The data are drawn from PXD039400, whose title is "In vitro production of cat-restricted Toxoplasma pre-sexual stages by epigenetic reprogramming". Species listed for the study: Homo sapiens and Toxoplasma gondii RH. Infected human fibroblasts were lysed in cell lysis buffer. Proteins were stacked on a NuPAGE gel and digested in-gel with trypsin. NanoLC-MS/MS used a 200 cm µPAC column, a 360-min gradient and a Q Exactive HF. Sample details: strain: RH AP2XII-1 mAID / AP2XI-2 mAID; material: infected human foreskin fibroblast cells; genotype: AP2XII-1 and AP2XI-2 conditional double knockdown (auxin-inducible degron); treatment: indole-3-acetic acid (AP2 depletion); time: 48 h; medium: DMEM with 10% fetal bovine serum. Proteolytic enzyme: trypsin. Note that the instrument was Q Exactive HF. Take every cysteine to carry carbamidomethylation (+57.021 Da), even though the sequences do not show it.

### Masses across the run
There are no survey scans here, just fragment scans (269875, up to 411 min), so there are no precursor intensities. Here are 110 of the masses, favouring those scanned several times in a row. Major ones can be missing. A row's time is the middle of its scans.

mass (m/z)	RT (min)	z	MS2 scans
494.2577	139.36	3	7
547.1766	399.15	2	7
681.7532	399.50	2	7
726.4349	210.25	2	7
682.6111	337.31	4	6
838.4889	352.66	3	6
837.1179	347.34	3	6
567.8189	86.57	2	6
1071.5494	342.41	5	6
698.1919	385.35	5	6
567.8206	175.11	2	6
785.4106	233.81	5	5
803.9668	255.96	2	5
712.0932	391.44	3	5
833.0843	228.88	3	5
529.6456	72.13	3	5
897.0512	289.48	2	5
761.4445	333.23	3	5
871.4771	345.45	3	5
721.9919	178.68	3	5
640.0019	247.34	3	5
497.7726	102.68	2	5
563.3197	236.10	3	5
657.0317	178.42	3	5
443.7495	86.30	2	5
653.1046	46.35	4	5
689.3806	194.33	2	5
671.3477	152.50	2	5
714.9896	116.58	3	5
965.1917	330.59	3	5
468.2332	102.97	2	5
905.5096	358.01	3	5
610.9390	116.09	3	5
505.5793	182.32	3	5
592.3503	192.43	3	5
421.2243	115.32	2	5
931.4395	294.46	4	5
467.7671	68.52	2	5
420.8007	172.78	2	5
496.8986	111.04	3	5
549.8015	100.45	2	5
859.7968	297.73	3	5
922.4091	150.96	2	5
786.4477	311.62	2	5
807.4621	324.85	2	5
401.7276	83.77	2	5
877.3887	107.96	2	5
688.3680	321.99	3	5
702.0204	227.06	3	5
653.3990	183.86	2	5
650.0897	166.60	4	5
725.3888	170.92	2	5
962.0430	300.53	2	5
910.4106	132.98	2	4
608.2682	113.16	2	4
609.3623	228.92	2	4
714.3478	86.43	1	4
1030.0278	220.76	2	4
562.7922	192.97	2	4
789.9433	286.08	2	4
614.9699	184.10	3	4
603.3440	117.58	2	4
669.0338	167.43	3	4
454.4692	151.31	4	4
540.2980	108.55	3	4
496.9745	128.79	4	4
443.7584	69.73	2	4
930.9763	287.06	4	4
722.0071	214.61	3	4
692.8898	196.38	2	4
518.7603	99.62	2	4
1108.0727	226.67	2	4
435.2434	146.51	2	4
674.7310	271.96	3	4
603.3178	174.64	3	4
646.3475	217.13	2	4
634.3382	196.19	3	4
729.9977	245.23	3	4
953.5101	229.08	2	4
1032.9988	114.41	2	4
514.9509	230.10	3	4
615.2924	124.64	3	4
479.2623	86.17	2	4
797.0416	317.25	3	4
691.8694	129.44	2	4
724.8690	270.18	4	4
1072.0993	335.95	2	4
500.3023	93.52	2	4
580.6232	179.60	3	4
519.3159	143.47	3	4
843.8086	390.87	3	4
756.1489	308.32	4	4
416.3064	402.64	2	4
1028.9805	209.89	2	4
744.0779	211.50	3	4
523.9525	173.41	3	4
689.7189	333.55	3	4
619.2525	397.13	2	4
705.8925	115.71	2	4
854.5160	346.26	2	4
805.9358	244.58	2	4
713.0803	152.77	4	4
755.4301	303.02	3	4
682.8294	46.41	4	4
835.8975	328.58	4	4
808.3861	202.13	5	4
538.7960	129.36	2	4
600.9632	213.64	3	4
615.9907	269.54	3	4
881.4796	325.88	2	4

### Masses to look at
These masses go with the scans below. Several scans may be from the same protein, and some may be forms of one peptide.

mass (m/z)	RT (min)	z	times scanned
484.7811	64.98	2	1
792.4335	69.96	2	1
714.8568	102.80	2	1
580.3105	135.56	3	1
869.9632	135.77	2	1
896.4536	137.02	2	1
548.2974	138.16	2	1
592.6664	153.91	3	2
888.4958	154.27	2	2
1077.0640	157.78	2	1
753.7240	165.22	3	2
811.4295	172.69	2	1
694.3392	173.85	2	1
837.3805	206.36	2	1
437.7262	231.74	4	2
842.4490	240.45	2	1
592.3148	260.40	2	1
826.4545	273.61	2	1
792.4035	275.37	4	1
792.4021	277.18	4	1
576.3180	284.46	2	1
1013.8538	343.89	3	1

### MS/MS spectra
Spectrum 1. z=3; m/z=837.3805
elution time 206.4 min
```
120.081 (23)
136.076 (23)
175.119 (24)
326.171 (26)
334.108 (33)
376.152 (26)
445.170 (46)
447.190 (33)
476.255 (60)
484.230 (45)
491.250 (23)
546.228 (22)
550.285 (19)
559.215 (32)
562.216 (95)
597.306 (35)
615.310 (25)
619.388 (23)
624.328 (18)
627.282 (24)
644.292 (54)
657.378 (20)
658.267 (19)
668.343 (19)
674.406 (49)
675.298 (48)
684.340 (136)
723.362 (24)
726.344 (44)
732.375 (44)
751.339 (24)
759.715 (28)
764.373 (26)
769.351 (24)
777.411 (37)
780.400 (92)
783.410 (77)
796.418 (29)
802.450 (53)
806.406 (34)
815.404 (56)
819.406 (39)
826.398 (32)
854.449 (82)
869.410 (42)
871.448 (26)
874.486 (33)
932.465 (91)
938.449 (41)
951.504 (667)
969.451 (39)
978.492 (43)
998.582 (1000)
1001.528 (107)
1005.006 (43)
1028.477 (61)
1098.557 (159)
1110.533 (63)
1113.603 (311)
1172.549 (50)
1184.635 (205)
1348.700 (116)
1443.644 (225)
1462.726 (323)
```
Plausible peptides: no reliable match
Several fragments fit a peptide of similar m/z: ADM(+15.99)IEDYLVDDDFPAVSIHGDR/3 at m/z 837.05, with y1 175.119, b3 334.108, b4 447.190, y5 597.306, y6 684.340, y7 783.410, y8 854.449, y9 951.504, y13 1443.644

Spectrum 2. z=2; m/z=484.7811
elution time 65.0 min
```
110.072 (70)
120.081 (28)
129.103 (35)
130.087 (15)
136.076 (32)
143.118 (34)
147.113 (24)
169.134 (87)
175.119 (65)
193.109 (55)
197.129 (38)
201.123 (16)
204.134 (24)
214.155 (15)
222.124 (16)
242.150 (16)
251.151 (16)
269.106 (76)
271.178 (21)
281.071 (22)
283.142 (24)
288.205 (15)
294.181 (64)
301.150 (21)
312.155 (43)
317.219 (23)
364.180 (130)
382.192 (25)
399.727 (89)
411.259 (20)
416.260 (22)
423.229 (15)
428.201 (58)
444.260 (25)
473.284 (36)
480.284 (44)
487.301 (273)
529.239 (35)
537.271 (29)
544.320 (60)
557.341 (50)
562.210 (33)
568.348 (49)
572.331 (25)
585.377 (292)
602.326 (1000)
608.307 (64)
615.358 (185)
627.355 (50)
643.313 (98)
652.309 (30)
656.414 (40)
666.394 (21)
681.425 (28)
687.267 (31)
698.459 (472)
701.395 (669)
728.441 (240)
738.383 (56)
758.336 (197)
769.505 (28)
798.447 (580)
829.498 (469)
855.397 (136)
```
Plausible peptides:
  GLPVDAQLR	very strong, 99%
Marked peaks:
175.119: y1
288.205: y2
416.260: y3
487.301: y4
602.326: y5
701.395: y6
798.447: y7
399.727: y7++
271.178: y2-NH3
143.118: a2
169.134: internal PV-CO
197.129: internal PV
214.155: internal QL-CO
242.150: internal QL
312.155: internal PVD

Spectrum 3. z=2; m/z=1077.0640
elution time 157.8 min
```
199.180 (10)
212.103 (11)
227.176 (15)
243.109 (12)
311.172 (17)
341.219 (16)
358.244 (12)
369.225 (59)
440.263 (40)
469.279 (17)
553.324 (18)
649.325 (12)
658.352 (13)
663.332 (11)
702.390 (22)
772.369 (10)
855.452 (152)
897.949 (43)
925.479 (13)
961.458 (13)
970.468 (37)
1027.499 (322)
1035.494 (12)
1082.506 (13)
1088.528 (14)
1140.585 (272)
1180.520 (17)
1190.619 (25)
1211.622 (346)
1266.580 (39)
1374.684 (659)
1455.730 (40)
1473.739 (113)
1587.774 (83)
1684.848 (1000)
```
Plausible peptides:
  LLNQPNVYALGDCAAIAPPR	very strong, 99%
Marked peaks:
369.225: y3
440.263: y4
855.452: y8
1027.499: y10
1140.585: y11
1211.622: y12
1374.684: y13
1684.848: y16
227.176: b2
341.219: b3
469.279: b4
1455.730: y14-H2O
897.949: y17-H2O++
925.479: b8-NH3
199.180: a2
212.103: internal PN
243.109: internal NQ
311.172: internal PNV
658.352: internal PNVYAL

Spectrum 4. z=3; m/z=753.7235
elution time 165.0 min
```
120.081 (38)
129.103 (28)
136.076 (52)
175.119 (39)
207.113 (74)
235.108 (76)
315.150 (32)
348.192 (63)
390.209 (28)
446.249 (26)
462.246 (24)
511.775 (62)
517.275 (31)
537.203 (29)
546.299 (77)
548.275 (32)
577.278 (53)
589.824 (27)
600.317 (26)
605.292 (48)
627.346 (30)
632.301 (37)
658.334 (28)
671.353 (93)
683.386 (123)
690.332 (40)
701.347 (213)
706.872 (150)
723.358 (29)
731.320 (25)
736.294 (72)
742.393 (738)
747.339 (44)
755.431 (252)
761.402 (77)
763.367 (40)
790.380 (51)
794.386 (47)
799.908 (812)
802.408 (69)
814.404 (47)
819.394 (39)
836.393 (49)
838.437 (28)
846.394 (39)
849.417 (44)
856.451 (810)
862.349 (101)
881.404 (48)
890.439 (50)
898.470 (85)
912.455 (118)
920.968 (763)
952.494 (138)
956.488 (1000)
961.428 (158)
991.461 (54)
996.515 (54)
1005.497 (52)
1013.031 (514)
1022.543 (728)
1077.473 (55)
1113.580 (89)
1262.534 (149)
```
Plausible peptides:
  SFLAEIDAAYRPPAPTAQNAR	very strong, 99%
Marked peaks:
175.119: y1
1022.543: y10
511.775: y10++
589.824: y11++
671.353: y12++
706.872: y13++
742.393: y14++
799.908: y15++
856.451: y16++
920.968: y17++
956.488: y18++
1013.031: y19++
235.108: b2
348.192: b3
548.275: b5
912.455: y17-NH3++
207.113: a2
462.246: internal AAYR
120.081: imm F
136.076: imm Y

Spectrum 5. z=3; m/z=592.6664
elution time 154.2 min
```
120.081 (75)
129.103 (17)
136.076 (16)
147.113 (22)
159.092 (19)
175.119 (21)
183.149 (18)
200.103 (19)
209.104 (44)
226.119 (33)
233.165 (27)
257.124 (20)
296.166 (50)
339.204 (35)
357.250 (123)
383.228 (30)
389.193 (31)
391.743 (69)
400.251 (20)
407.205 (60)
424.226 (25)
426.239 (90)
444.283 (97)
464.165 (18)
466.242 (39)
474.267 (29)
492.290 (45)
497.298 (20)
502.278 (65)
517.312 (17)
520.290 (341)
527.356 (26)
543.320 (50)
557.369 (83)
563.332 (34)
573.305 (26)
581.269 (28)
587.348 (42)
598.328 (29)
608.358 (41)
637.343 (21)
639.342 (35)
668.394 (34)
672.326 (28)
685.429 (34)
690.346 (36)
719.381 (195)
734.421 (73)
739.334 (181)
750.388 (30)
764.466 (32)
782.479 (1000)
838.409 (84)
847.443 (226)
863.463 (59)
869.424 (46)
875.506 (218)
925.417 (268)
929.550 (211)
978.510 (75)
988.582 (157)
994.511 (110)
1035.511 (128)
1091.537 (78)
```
Plausible peptides:
  HAPTLAQQFPQLSPLK	very strong, 99%
Marked peaks:
147.113: y1
357.250: y3
444.283: y4
557.369: y5
685.429: y6
782.479: y7
391.743: y7++
929.550: y8
209.104: b2
407.205: b4
520.290: b5
296.166: b6++
719.381: b7
847.443: b8
424.226: b8++
994.511: b9
129.103: y1-H2O
668.394: y6-NH3
764.466: y7-H2O
383.228: y7-NH3++
389.193: b4-H2O
502.278: b5-H2O
750.388: b14-NH3++
492.290: a5
200.103: internal AQ
226.119: internal PQ
257.124: internal QQ
339.204: internal PQL
120.081: imm F

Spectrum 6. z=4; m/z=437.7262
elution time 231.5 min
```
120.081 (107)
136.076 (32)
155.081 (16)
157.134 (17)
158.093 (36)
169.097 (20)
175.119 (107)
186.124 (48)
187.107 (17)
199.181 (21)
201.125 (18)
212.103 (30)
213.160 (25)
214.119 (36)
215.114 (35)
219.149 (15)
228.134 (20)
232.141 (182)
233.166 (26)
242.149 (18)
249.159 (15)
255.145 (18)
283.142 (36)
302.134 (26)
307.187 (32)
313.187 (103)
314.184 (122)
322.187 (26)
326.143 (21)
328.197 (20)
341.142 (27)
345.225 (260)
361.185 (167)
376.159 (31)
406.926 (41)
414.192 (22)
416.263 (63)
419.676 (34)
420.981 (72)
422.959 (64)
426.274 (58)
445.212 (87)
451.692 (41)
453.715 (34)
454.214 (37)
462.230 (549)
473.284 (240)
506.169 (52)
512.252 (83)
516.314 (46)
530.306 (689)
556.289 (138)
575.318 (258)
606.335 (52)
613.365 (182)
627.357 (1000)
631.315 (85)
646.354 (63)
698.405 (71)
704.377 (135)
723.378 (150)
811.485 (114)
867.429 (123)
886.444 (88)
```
Plausible peptides:
  DKQIKQTEDSLASER	strong, 90%
Marked peaks:
175.119: y1
462.230: y4
575.318: y5
453.715: y8++
613.365: b5
307.187: b5++
158.093: y1-NH3
454.214: y8++ iso1

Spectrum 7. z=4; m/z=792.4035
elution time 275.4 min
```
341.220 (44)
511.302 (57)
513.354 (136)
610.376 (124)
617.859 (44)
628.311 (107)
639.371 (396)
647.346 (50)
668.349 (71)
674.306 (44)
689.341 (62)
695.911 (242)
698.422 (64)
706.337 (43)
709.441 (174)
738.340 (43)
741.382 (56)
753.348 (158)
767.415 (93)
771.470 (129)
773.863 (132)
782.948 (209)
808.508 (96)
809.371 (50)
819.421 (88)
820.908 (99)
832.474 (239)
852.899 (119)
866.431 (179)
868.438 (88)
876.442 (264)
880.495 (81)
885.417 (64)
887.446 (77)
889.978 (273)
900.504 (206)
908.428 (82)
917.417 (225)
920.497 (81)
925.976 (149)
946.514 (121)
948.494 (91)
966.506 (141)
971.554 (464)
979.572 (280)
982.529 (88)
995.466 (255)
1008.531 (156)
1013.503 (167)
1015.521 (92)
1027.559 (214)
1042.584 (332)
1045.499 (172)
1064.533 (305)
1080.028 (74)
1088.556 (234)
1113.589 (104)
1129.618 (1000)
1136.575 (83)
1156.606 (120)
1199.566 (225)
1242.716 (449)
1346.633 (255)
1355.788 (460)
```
Plausible peptides:
  LLHFVVVGGGPTGVESAAEFADFIKEDM(+15.99)SK	very strong, 99%
Marked peaks:
753.348: y6
866.431: y7
1013.503: y8
1199.566: y10
1346.633: y11
738.340: y12++
773.863: y13++
809.371: y14++
852.899: y15++
917.417: y16++
995.466: y18++
511.302: b4
610.376: b5
709.441: b6
808.508: b7
979.572: b10
617.859: b13++
1064.533: y9-CH4SO
885.417: y16-CH4SO++

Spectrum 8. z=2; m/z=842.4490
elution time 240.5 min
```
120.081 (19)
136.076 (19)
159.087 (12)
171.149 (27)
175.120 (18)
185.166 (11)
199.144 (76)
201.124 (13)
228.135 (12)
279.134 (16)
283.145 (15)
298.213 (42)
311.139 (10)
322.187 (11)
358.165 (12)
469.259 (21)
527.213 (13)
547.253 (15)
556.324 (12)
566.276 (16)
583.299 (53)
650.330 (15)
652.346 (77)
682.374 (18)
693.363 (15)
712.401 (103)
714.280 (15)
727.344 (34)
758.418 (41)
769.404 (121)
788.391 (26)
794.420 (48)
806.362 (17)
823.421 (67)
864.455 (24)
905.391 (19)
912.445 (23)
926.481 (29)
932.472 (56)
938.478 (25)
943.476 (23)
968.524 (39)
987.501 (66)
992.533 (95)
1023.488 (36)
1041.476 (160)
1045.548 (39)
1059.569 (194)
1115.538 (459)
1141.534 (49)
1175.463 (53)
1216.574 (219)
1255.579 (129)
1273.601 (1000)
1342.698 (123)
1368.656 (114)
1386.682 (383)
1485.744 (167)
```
Plausible peptides:
  VVVLGTGW(+31.99)ASVNFFR	strong, 85%
Marked peaks:
175.120: y1
322.187: y2
469.259: y3
583.299: y4
682.374: y5
769.404: y6
1115.538: y9
1216.574: y10
1273.601: y11
1386.682: y12
1485.744: y13
199.144: b2
298.213: b3
566.276: y4-NH3
823.421: y7-NH3
1041.476: y8-NH3
1255.579: y11-H2O
1368.656: y12-H2O
171.149: a2
120.081: imm F

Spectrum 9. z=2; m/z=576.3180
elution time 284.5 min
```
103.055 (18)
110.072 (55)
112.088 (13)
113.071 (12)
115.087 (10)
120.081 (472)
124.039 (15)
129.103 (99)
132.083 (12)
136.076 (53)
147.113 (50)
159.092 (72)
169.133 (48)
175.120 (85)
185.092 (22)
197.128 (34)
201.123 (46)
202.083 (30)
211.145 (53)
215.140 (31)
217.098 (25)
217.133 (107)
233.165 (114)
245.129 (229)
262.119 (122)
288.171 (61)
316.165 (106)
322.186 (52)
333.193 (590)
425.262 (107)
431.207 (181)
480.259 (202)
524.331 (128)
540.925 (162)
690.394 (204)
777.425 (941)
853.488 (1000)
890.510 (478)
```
Plausible peptides:
  GGFLSLPFWK	very strong, 98%
Marked peaks:
147.113: y1
333.193: y2
480.259: y3
690.394: y5
777.425: y6
890.510: y7
262.119: b3
129.103: y1-H2O
316.165: y2-NH3
201.123: internal LS
211.145: internal LP
217.133: internal PF-CO
245.129: internal PF
431.207: internal PFW
120.081: imm F
159.092: imm W

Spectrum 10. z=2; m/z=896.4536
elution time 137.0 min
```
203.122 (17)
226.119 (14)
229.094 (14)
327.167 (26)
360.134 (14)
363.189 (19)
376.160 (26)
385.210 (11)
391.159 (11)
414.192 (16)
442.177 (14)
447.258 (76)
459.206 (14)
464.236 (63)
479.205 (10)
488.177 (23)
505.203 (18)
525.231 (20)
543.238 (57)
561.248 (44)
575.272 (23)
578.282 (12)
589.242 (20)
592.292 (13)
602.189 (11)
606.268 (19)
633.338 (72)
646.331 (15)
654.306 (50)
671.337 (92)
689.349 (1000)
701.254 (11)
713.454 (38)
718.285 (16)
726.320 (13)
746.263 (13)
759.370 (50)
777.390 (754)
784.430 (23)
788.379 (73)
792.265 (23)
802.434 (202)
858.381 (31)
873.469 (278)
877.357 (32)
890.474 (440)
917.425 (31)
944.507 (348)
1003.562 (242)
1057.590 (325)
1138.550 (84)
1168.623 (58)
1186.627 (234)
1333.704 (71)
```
Plausible peptides:
  VMNNFELAALPQTSEK	very strong, 99%
Marked peaks:
363.189: y3
464.236: y4
592.292: y5
689.349: y6
802.434: y7
873.469: y8
944.507: y9
1057.590: y10
1186.627: y11
1333.704: y12
459.206: b4
606.268: b5
575.272: y5-NH3
671.337: y6-H2O
784.430: y7-H2O
1168.623: y11-H2O
442.177: b4-NH3
589.242: b5-NH3
718.285: b6-NH3
203.122: a2
226.119: internal PQ
229.094: internal NN
327.167: internal PQT
360.134: internal MNN
376.160: internal NNF
385.210: internal ELAA
391.159: internal NFE
505.203: internal NNFE
543.238: internal PQTSE

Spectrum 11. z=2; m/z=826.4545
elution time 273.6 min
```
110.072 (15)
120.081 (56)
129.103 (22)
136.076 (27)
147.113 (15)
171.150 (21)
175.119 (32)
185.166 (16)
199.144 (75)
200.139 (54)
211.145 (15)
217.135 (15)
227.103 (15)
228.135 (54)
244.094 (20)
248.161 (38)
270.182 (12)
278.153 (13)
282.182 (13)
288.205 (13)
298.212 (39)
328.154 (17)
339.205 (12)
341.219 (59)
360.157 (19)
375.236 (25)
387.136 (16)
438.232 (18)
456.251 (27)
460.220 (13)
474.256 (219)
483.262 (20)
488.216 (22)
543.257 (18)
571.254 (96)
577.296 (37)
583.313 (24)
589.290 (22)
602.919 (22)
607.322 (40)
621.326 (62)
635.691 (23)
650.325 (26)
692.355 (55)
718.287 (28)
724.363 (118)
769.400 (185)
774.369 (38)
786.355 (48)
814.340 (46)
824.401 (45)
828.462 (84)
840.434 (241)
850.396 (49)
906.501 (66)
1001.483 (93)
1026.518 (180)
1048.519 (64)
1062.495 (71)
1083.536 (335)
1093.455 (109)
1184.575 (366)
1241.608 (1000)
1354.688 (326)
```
Against scan 8, this peptide measures about 31.99 Da lighter. Recurring here: scan 8's b2, b3, y1 and y6. Shifted by that mass: that scan's y9 to 1083.536, y10 to 1184.575, y11 to 1241.608, y12 to 1354.688.
Plausible peptides:
  VVVLGTGWASVNFFR	very strong, 99%
Marked peaks:
175.119: y1
769.400: y6
840.434: y7
1026.518: y8
1083.536: y9
1184.575: y10
1241.608: y11
1354.688: y12
199.144: b2
298.212: b3
171.150: a2
270.182: internal VLG
120.081: imm F

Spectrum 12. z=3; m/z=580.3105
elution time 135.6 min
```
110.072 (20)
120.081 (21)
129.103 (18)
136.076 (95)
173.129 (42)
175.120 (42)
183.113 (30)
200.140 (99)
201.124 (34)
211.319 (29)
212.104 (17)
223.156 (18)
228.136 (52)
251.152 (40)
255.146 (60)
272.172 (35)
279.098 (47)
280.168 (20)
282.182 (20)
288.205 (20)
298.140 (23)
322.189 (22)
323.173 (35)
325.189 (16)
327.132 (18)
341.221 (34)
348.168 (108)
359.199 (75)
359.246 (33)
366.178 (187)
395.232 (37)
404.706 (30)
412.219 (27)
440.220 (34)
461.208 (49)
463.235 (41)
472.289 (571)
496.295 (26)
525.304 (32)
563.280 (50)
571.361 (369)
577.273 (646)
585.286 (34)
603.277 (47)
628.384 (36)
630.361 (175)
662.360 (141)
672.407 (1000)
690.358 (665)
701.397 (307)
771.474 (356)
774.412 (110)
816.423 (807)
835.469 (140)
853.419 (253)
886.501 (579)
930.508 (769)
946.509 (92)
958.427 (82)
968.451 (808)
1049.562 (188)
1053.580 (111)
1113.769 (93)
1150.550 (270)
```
Plausible peptides:
  HLDPNIYDVTVISPR	very strong, 99%
Marked peaks:
175.120: y1
272.172: y2
359.199: y3
472.289: y4
571.361: y5
672.407: y6
771.474: y7
886.501: y8
1049.562: y9
251.152: b2
366.178: b3
463.235: b4
577.273: b5
690.358: b6
853.419: b7
968.451: b8
255.146: y2-NH3
228.136: y4-NH3++
348.168: b3-H2O
1150.550: b10-H2O
223.156: a2
662.360: a6
173.129: internal VT-CO
183.113: internal VT-H2O
201.124: internal VT
212.104: internal PN
279.098: internal YD
325.189: internal PNI
327.132: internal DPN
603.277: internal PNIYD
110.072: imm H
136.076: imm Y

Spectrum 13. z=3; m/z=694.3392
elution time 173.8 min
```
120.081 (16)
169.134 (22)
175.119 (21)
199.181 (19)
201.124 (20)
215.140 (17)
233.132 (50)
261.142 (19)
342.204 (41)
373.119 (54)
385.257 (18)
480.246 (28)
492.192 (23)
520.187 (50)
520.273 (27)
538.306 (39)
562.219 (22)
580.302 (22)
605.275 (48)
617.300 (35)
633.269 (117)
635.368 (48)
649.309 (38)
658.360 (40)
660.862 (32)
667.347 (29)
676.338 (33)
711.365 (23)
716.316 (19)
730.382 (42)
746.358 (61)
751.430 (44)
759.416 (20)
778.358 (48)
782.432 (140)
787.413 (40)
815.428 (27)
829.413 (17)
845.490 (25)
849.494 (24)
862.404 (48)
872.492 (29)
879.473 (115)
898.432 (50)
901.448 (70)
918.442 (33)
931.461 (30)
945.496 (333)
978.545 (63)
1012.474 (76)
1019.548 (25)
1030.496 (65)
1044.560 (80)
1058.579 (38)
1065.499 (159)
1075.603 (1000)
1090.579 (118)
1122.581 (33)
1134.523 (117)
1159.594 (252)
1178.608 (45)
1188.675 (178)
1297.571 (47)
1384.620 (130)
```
Plausible peptides:
  VSVPSNLSYGEW(+31.99)LHGFEK	weak, 40%
Marked peaks:
480.246: y4
617.300: y5
730.382: y6
1134.523: y9
1297.571: y10
649.309: y10++
1384.620: y11
898.432: y15++
120.081: imm F

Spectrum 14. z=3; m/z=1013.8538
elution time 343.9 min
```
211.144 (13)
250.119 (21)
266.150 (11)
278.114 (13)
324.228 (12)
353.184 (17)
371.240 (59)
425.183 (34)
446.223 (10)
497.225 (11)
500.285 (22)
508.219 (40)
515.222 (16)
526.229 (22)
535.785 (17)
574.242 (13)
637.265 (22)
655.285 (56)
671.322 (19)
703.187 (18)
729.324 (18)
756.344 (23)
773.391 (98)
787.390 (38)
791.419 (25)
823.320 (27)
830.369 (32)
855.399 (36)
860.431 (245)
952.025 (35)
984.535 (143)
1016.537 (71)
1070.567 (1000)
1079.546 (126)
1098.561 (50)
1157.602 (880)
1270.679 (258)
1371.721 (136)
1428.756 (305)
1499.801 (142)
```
Plausible peptides:
  NYFTFTPLLPSVCAGTLSPLSCIEPVR	very strong, 99%
Marked peaks:
371.240: y3
500.285: y4
773.391: y6
860.431: y7
1070.567: y9
535.785: y9++
1157.602: y10
1270.679: y11
1371.721: y12
1428.756: y13
1499.801: y14
278.114: b2
425.183: b3
526.229: b4
508.219: b4-H2O
655.285: b5-H2O
756.344: b6-H2O
1079.546: b9-H2O
250.119: a2
211.144: internal PL
324.228: internal PLL

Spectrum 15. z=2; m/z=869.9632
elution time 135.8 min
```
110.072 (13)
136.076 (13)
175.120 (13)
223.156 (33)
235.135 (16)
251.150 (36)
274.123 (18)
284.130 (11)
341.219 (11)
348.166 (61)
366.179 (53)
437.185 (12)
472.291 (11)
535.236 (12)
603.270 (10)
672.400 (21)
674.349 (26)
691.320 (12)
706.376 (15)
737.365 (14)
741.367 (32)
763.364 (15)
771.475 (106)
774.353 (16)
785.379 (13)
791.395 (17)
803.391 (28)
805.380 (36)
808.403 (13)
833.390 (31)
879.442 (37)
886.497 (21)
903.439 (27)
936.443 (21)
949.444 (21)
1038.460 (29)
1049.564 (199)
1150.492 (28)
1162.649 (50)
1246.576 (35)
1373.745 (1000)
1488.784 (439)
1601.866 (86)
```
The same neutral mass as scan 12, in a different charge state and at about the same time. The peaks in common include that scan's b2, b3, y1, y4, y6, y7, y8 and y9.
Plausible peptides:
  HLDPNIYDVTVISPR	very strong, 99%
Marked peaks:
175.120: y1
472.291: y4
672.400: y6
771.475: y7
886.497: y8
1049.564: y9
1162.649: y10
1373.745: y12
1488.784: y13
1601.866: y14
251.150: b2
366.179: b3
348.166: b3-H2O
223.156: a2
110.072: imm H
136.076: imm Y

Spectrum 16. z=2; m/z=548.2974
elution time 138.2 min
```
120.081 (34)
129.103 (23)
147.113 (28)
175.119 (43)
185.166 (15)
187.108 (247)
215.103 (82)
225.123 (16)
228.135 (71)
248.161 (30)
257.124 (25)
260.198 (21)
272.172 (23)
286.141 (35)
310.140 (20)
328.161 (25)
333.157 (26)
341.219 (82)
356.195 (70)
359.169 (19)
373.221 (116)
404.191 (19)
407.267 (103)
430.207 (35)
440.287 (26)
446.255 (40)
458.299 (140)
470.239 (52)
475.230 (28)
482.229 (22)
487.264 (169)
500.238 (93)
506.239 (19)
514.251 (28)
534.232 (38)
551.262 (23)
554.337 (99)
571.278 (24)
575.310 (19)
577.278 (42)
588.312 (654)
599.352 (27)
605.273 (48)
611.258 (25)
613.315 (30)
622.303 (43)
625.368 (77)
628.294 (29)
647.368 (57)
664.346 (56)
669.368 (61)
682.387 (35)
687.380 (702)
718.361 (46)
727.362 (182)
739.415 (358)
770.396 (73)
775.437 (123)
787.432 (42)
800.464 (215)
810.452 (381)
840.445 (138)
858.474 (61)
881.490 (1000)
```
Plausible peptides:
  DVAANAFFLK	very strong, 99%
Marked peaks:
147.113: y1
260.198: y2
407.267: y3
554.337: y4
625.368: y5
739.415: y6
810.452: y7
881.490: y8
215.103: b2
286.141: b3
129.103: y1-H2O
187.108: a2
257.124: internal AAN
328.161: internal AANA
333.157: internal NAF
356.195: internal VAAN
404.191: internal ANAF
120.081: imm F
Probable second peptide in the scan: VQIVGDDLLVTNPTR/3 at m/z 547.31, with y1 175.119, b2 228.135, b3 341.219, y3 373.221, b4 440.287, y4 487.264, y5 588.312, y6 687.380, b7 727.362, y7 800.464, b8 840.445

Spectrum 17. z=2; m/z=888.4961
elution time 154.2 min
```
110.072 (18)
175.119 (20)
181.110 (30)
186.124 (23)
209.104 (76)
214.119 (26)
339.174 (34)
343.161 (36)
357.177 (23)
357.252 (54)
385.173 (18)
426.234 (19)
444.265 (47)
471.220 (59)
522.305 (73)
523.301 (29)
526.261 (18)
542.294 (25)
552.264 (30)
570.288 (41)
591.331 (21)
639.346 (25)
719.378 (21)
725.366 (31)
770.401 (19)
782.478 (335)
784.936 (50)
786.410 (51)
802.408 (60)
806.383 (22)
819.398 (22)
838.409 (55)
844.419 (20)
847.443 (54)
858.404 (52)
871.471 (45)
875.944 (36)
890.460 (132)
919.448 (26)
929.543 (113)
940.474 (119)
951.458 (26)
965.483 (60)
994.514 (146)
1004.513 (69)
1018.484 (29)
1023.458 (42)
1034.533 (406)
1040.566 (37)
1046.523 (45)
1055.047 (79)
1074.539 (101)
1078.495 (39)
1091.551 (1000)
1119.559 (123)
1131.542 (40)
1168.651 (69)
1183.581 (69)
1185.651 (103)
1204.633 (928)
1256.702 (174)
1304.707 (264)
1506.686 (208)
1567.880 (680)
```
Same neutral mass as scan 5, at another charge and at about the same time. Recurring here: scan 5's b2, b7, b8, b9, y3, y7 and y8.
Plausible peptides:
  HAPTLAQQFPQLSPLK	very strong, 99%
Marked peaks:
357.252: y3
782.478: y7
929.543: y8
1185.651: y10
1256.702: y11
1567.880: y14
209.104: b2
591.331: b6
719.378: b7
847.443: b8
994.514: b9
1091.551: b10
1040.566: y9-NH3
1168.651: y10-NH3
1074.539: b10-NH3
181.110: a2
426.234: internal PQLS
639.346: internal PTLAQQ
110.072: imm H
Probable second peptide in the scan: NVEQVLGPVNSDVFTR/2 at m/z 887.46, with y1 175.119, b2 214.119, b3 343.161, b4 471.220, y4 522.305, b5 570.288, y7 838.409, y9 1034.533, y11 1204.633

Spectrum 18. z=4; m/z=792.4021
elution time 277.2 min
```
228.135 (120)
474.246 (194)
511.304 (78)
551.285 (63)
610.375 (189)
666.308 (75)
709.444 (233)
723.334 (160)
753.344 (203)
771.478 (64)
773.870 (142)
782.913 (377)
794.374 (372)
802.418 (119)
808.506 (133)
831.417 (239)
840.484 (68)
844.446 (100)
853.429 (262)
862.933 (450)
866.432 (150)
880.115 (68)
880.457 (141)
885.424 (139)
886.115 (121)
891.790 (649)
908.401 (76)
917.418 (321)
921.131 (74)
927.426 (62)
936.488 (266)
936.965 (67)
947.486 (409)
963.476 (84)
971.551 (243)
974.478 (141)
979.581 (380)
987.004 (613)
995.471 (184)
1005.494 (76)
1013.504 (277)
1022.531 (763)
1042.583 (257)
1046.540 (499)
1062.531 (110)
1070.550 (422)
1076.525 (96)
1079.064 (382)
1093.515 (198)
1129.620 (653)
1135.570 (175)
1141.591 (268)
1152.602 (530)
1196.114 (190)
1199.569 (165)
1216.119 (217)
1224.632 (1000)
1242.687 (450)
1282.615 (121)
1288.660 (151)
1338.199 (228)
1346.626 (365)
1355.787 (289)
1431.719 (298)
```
Same precursor as scan 7, but 2 min later. Recurring here: scan 7's y6, y7, y8, y10, y11, y13++, y16++ and y18++.
Plausible peptides:
  LLHFVVVGGGPTGVESAAEFADFIKEDM(+15.99)SK	strong, 90%
Marked peaks:
753.344: y6
866.432: y7
1013.504: y8
1199.569: y10
1346.626: y11
773.870: y13++
917.418: y16++
995.471: y18++
886.115: y26+++
511.304: b4
610.375: b5
709.444: b6
808.506: b7
979.581: b10
1135.570: y10-CH4SO
885.424: y16-CH4SO++
908.401: y16-H2O++

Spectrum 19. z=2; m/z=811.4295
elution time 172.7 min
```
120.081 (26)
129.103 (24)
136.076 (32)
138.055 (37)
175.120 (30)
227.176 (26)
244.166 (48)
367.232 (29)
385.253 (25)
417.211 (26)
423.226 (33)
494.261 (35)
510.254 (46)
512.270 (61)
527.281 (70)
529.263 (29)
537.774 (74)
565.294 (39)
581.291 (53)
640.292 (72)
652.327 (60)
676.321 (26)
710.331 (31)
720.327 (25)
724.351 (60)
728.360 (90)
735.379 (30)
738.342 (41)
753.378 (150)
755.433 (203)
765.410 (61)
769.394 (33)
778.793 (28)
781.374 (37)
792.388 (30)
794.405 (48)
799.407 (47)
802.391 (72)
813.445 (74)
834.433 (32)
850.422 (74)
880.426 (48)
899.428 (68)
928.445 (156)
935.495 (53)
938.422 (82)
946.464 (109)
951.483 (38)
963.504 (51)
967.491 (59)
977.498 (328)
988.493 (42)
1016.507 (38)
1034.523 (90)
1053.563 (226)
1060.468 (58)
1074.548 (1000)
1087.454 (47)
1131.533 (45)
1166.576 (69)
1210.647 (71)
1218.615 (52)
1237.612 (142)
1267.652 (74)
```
Plausible peptides:
  LLGTYPPDISAFAEK	very strong, 99%
Marked peaks:
494.261: y4
565.294: y5
652.327: y6
765.410: y7
880.426: y8
977.498: y9
1074.548: y10
537.774: y10++
1237.612: y11
227.176: b2
129.103: y1-H2O
529.263: y10-NH3++
367.232: b4-H2O
423.226: internal PPDI
510.254: internal PPDIS
581.291: internal PPDISA
120.081: imm F
136.076: imm Y

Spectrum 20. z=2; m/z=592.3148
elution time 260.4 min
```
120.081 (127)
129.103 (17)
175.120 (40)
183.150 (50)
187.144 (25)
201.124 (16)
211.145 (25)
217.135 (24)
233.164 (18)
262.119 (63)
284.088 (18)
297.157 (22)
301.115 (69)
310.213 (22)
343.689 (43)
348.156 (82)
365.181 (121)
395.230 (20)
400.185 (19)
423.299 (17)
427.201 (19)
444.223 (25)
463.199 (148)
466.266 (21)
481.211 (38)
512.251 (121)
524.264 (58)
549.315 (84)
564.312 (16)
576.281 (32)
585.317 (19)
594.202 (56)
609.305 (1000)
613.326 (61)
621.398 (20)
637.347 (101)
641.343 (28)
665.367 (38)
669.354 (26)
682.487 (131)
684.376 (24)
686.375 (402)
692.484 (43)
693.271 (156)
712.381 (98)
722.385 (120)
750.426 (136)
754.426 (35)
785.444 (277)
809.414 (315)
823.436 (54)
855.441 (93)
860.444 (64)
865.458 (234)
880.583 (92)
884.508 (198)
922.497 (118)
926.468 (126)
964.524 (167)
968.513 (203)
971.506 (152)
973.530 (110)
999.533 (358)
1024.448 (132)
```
Against scan 9, the neutral mass is about 31.99 Da heavier. The peaks in common include that scan's b3. Shifted by that mass: scan 9's y2 to 365.181, y3 to 512.251, y5 to 722.385, y6 to 809.414, y7 to 922.497.
Plausible peptides:
  GGFLSLPFW(+31.99)K	strong, 90%
Marked peaks:
365.181: y2
512.251: y3
609.305: y4
722.385: y5
809.414: y6
922.497: y7
262.119: b3
129.103: y1-H2O
348.156: y2-NH3
444.223: b5-H2O
463.199: internal PFW(+31.99)
576.281: internal LPFW(+31.99)
120.081: imm F

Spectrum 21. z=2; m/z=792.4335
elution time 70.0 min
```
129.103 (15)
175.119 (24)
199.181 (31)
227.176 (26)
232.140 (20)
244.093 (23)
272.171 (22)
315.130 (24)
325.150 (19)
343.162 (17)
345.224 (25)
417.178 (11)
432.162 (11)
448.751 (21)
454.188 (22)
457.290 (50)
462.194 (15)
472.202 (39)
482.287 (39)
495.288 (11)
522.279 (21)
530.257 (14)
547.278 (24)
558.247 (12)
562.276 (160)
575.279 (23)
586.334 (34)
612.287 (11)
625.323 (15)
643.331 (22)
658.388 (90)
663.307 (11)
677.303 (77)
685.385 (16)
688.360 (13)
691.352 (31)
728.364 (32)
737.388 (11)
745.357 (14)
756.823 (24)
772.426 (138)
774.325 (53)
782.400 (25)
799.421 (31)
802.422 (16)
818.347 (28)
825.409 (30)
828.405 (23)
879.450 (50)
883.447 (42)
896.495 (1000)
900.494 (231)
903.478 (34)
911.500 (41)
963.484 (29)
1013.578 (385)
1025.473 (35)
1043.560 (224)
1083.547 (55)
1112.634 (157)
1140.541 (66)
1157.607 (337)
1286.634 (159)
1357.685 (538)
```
Plausible peptides:
  IIAENFPNVEGKPR	very strong, 99%
Marked peaks:
175.119: y1
272.171: y2
457.290: y4
586.334: y5
896.495: y8
448.751: y8++
1043.560: y9
522.279: y9++
1157.607: y10
1357.685: y12
227.176: b2
688.360: b6
199.181: a2
244.093: internal EN
315.130: internal AEN
325.150: internal NVE-H2O
343.162: internal NVE

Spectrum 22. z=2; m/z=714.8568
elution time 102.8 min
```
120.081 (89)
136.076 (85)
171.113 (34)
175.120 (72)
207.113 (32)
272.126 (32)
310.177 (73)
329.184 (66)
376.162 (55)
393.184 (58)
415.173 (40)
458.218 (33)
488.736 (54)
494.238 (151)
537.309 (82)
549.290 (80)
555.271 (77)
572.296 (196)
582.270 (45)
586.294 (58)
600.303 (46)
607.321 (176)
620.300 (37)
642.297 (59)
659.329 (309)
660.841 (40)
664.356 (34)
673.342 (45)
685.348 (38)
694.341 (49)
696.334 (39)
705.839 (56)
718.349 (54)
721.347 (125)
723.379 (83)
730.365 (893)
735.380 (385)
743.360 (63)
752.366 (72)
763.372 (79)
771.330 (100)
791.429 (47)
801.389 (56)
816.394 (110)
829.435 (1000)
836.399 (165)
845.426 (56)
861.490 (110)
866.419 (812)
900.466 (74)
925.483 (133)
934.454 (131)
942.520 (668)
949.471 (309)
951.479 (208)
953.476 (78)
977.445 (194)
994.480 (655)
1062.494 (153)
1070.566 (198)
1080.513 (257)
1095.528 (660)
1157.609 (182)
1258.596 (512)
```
Plausible peptides:
  AVYTQMQITW(+31.99)R	strong, 90%
Marked peaks:
175.120: y1
494.238: y3
607.321: y4
735.380: y5
866.419: y6
994.480: y7
1095.528: y8
1258.596: y9
171.113: b2
376.162: y2-NH3
718.349: y5-NH3
977.445: y7-NH3
488.736: y7-H2O++
136.076: imm Y

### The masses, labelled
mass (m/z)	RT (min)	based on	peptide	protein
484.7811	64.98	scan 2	GLPVDAQLR	NADH:ubiquinone reductase (non-electrogenic) (B9PTW2)
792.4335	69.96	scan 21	IIAENFPNVEGKPR	NADH:ubiquinone reductase (non-electrogenic) (B9PTW2)
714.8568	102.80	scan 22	AVYTQMQITW(+31.99)R	NADH:ubiquinone reductase (non-electrogenic) (B9PTW2)
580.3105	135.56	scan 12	HLDPNIYDVTVISPR	NADH:ubiquinone reductase (non-electrogenic) (B9PTW2)
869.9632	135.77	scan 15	HLDPNIYDVTVISPR	NADH:ubiquinone reductase (non-electrogenic) (B9PTW2)
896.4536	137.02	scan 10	VMNNFELAALPQTSEK	NADH:ubiquinone reductase (non-electrogenic) (B9PTW2)
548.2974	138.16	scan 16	DVAANAFFLK	NADH:ubiquinone reductase (non-electrogenic) (B9PTW2)
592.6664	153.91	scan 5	HAPTLAQQFPQLSPLK	NADH:ubiquinone reductase (non-electrogenic) (B9PTW2)
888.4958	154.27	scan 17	HAPTLAQQFPQLSPLK	NADH:ubiquinone reductase (non-electrogenic) (B9PTW2)
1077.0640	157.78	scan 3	LLNQPNVYALGDCAAIAPPR	NADH:ubiquinone reductase (non-electrogenic) (B9PTW2)
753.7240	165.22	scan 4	SFLAEIDAAYRPPAPTAQNAR	NADH:ubiquinone reductase (non-electrogenic) (B9PTW2)
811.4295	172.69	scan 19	LLGTYPPDISAFAEK	NADH:ubiquinone reductase (non-electrogenic) (B9PTW2)
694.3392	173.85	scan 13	VSVPSNLSYGEW(+31.99)LHGFEK (only a guess)	KTN1, if the peptide is right
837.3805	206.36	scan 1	unassigned	-
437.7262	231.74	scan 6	DKQIKQTEDSLASER	KTN1
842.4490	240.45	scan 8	VVVLGTGW(+31.99)ASVNFFR	NADH:ubiquinone reductase (non-electrogenic) (B9PTW2)
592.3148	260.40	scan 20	GGFLSLPFW(+31.99)K	NADH:ubiquinone reductase (non-electrogenic) (B9PTW2)
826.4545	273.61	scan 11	VVVLGTGWASVNFFR	NADH:ubiquinone reductase (non-electrogenic) (B9PTW2)
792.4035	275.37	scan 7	LLHFVVVGGGPTGVESAAEFADFIKEDM(+15.99)SK	NADH:ubiquinone reductase (non-electrogenic) (B9PTW2)
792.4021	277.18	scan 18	LLHFVVVGGGPTGVESAAEFADFIKEDM(+15.99)SK	NADH:ubiquinone reductase (non-electrogenic) (B9PTW2)
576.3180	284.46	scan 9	GGFLSLPFWK	NADH:ubiquinone reductase (non-electrogenic) (B9PTW2)
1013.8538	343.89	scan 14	NYFTFTPLLPSVCAGTLSPLSCIEPVR	NADH:ubiquinone reductase (non-electrogenic) (B9PTW2)

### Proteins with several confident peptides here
- Scans 2, 3, 4, 5, 7, 8, 9, 10, 11, 12, 14, 15, 16, 17, 18, 19, 20, 21 and 22: 14 peptides of NADH:ubiquinone reductase (non-electrogenic) (BN1205_082690, B9PTW2, Toxoplasma gondii). These scans cover residues 154-210, 270-279, 291-306, 311-340, 360-374, 434-447, 450-478, 503-518, 537-557 and 609-629 of its 657 residues.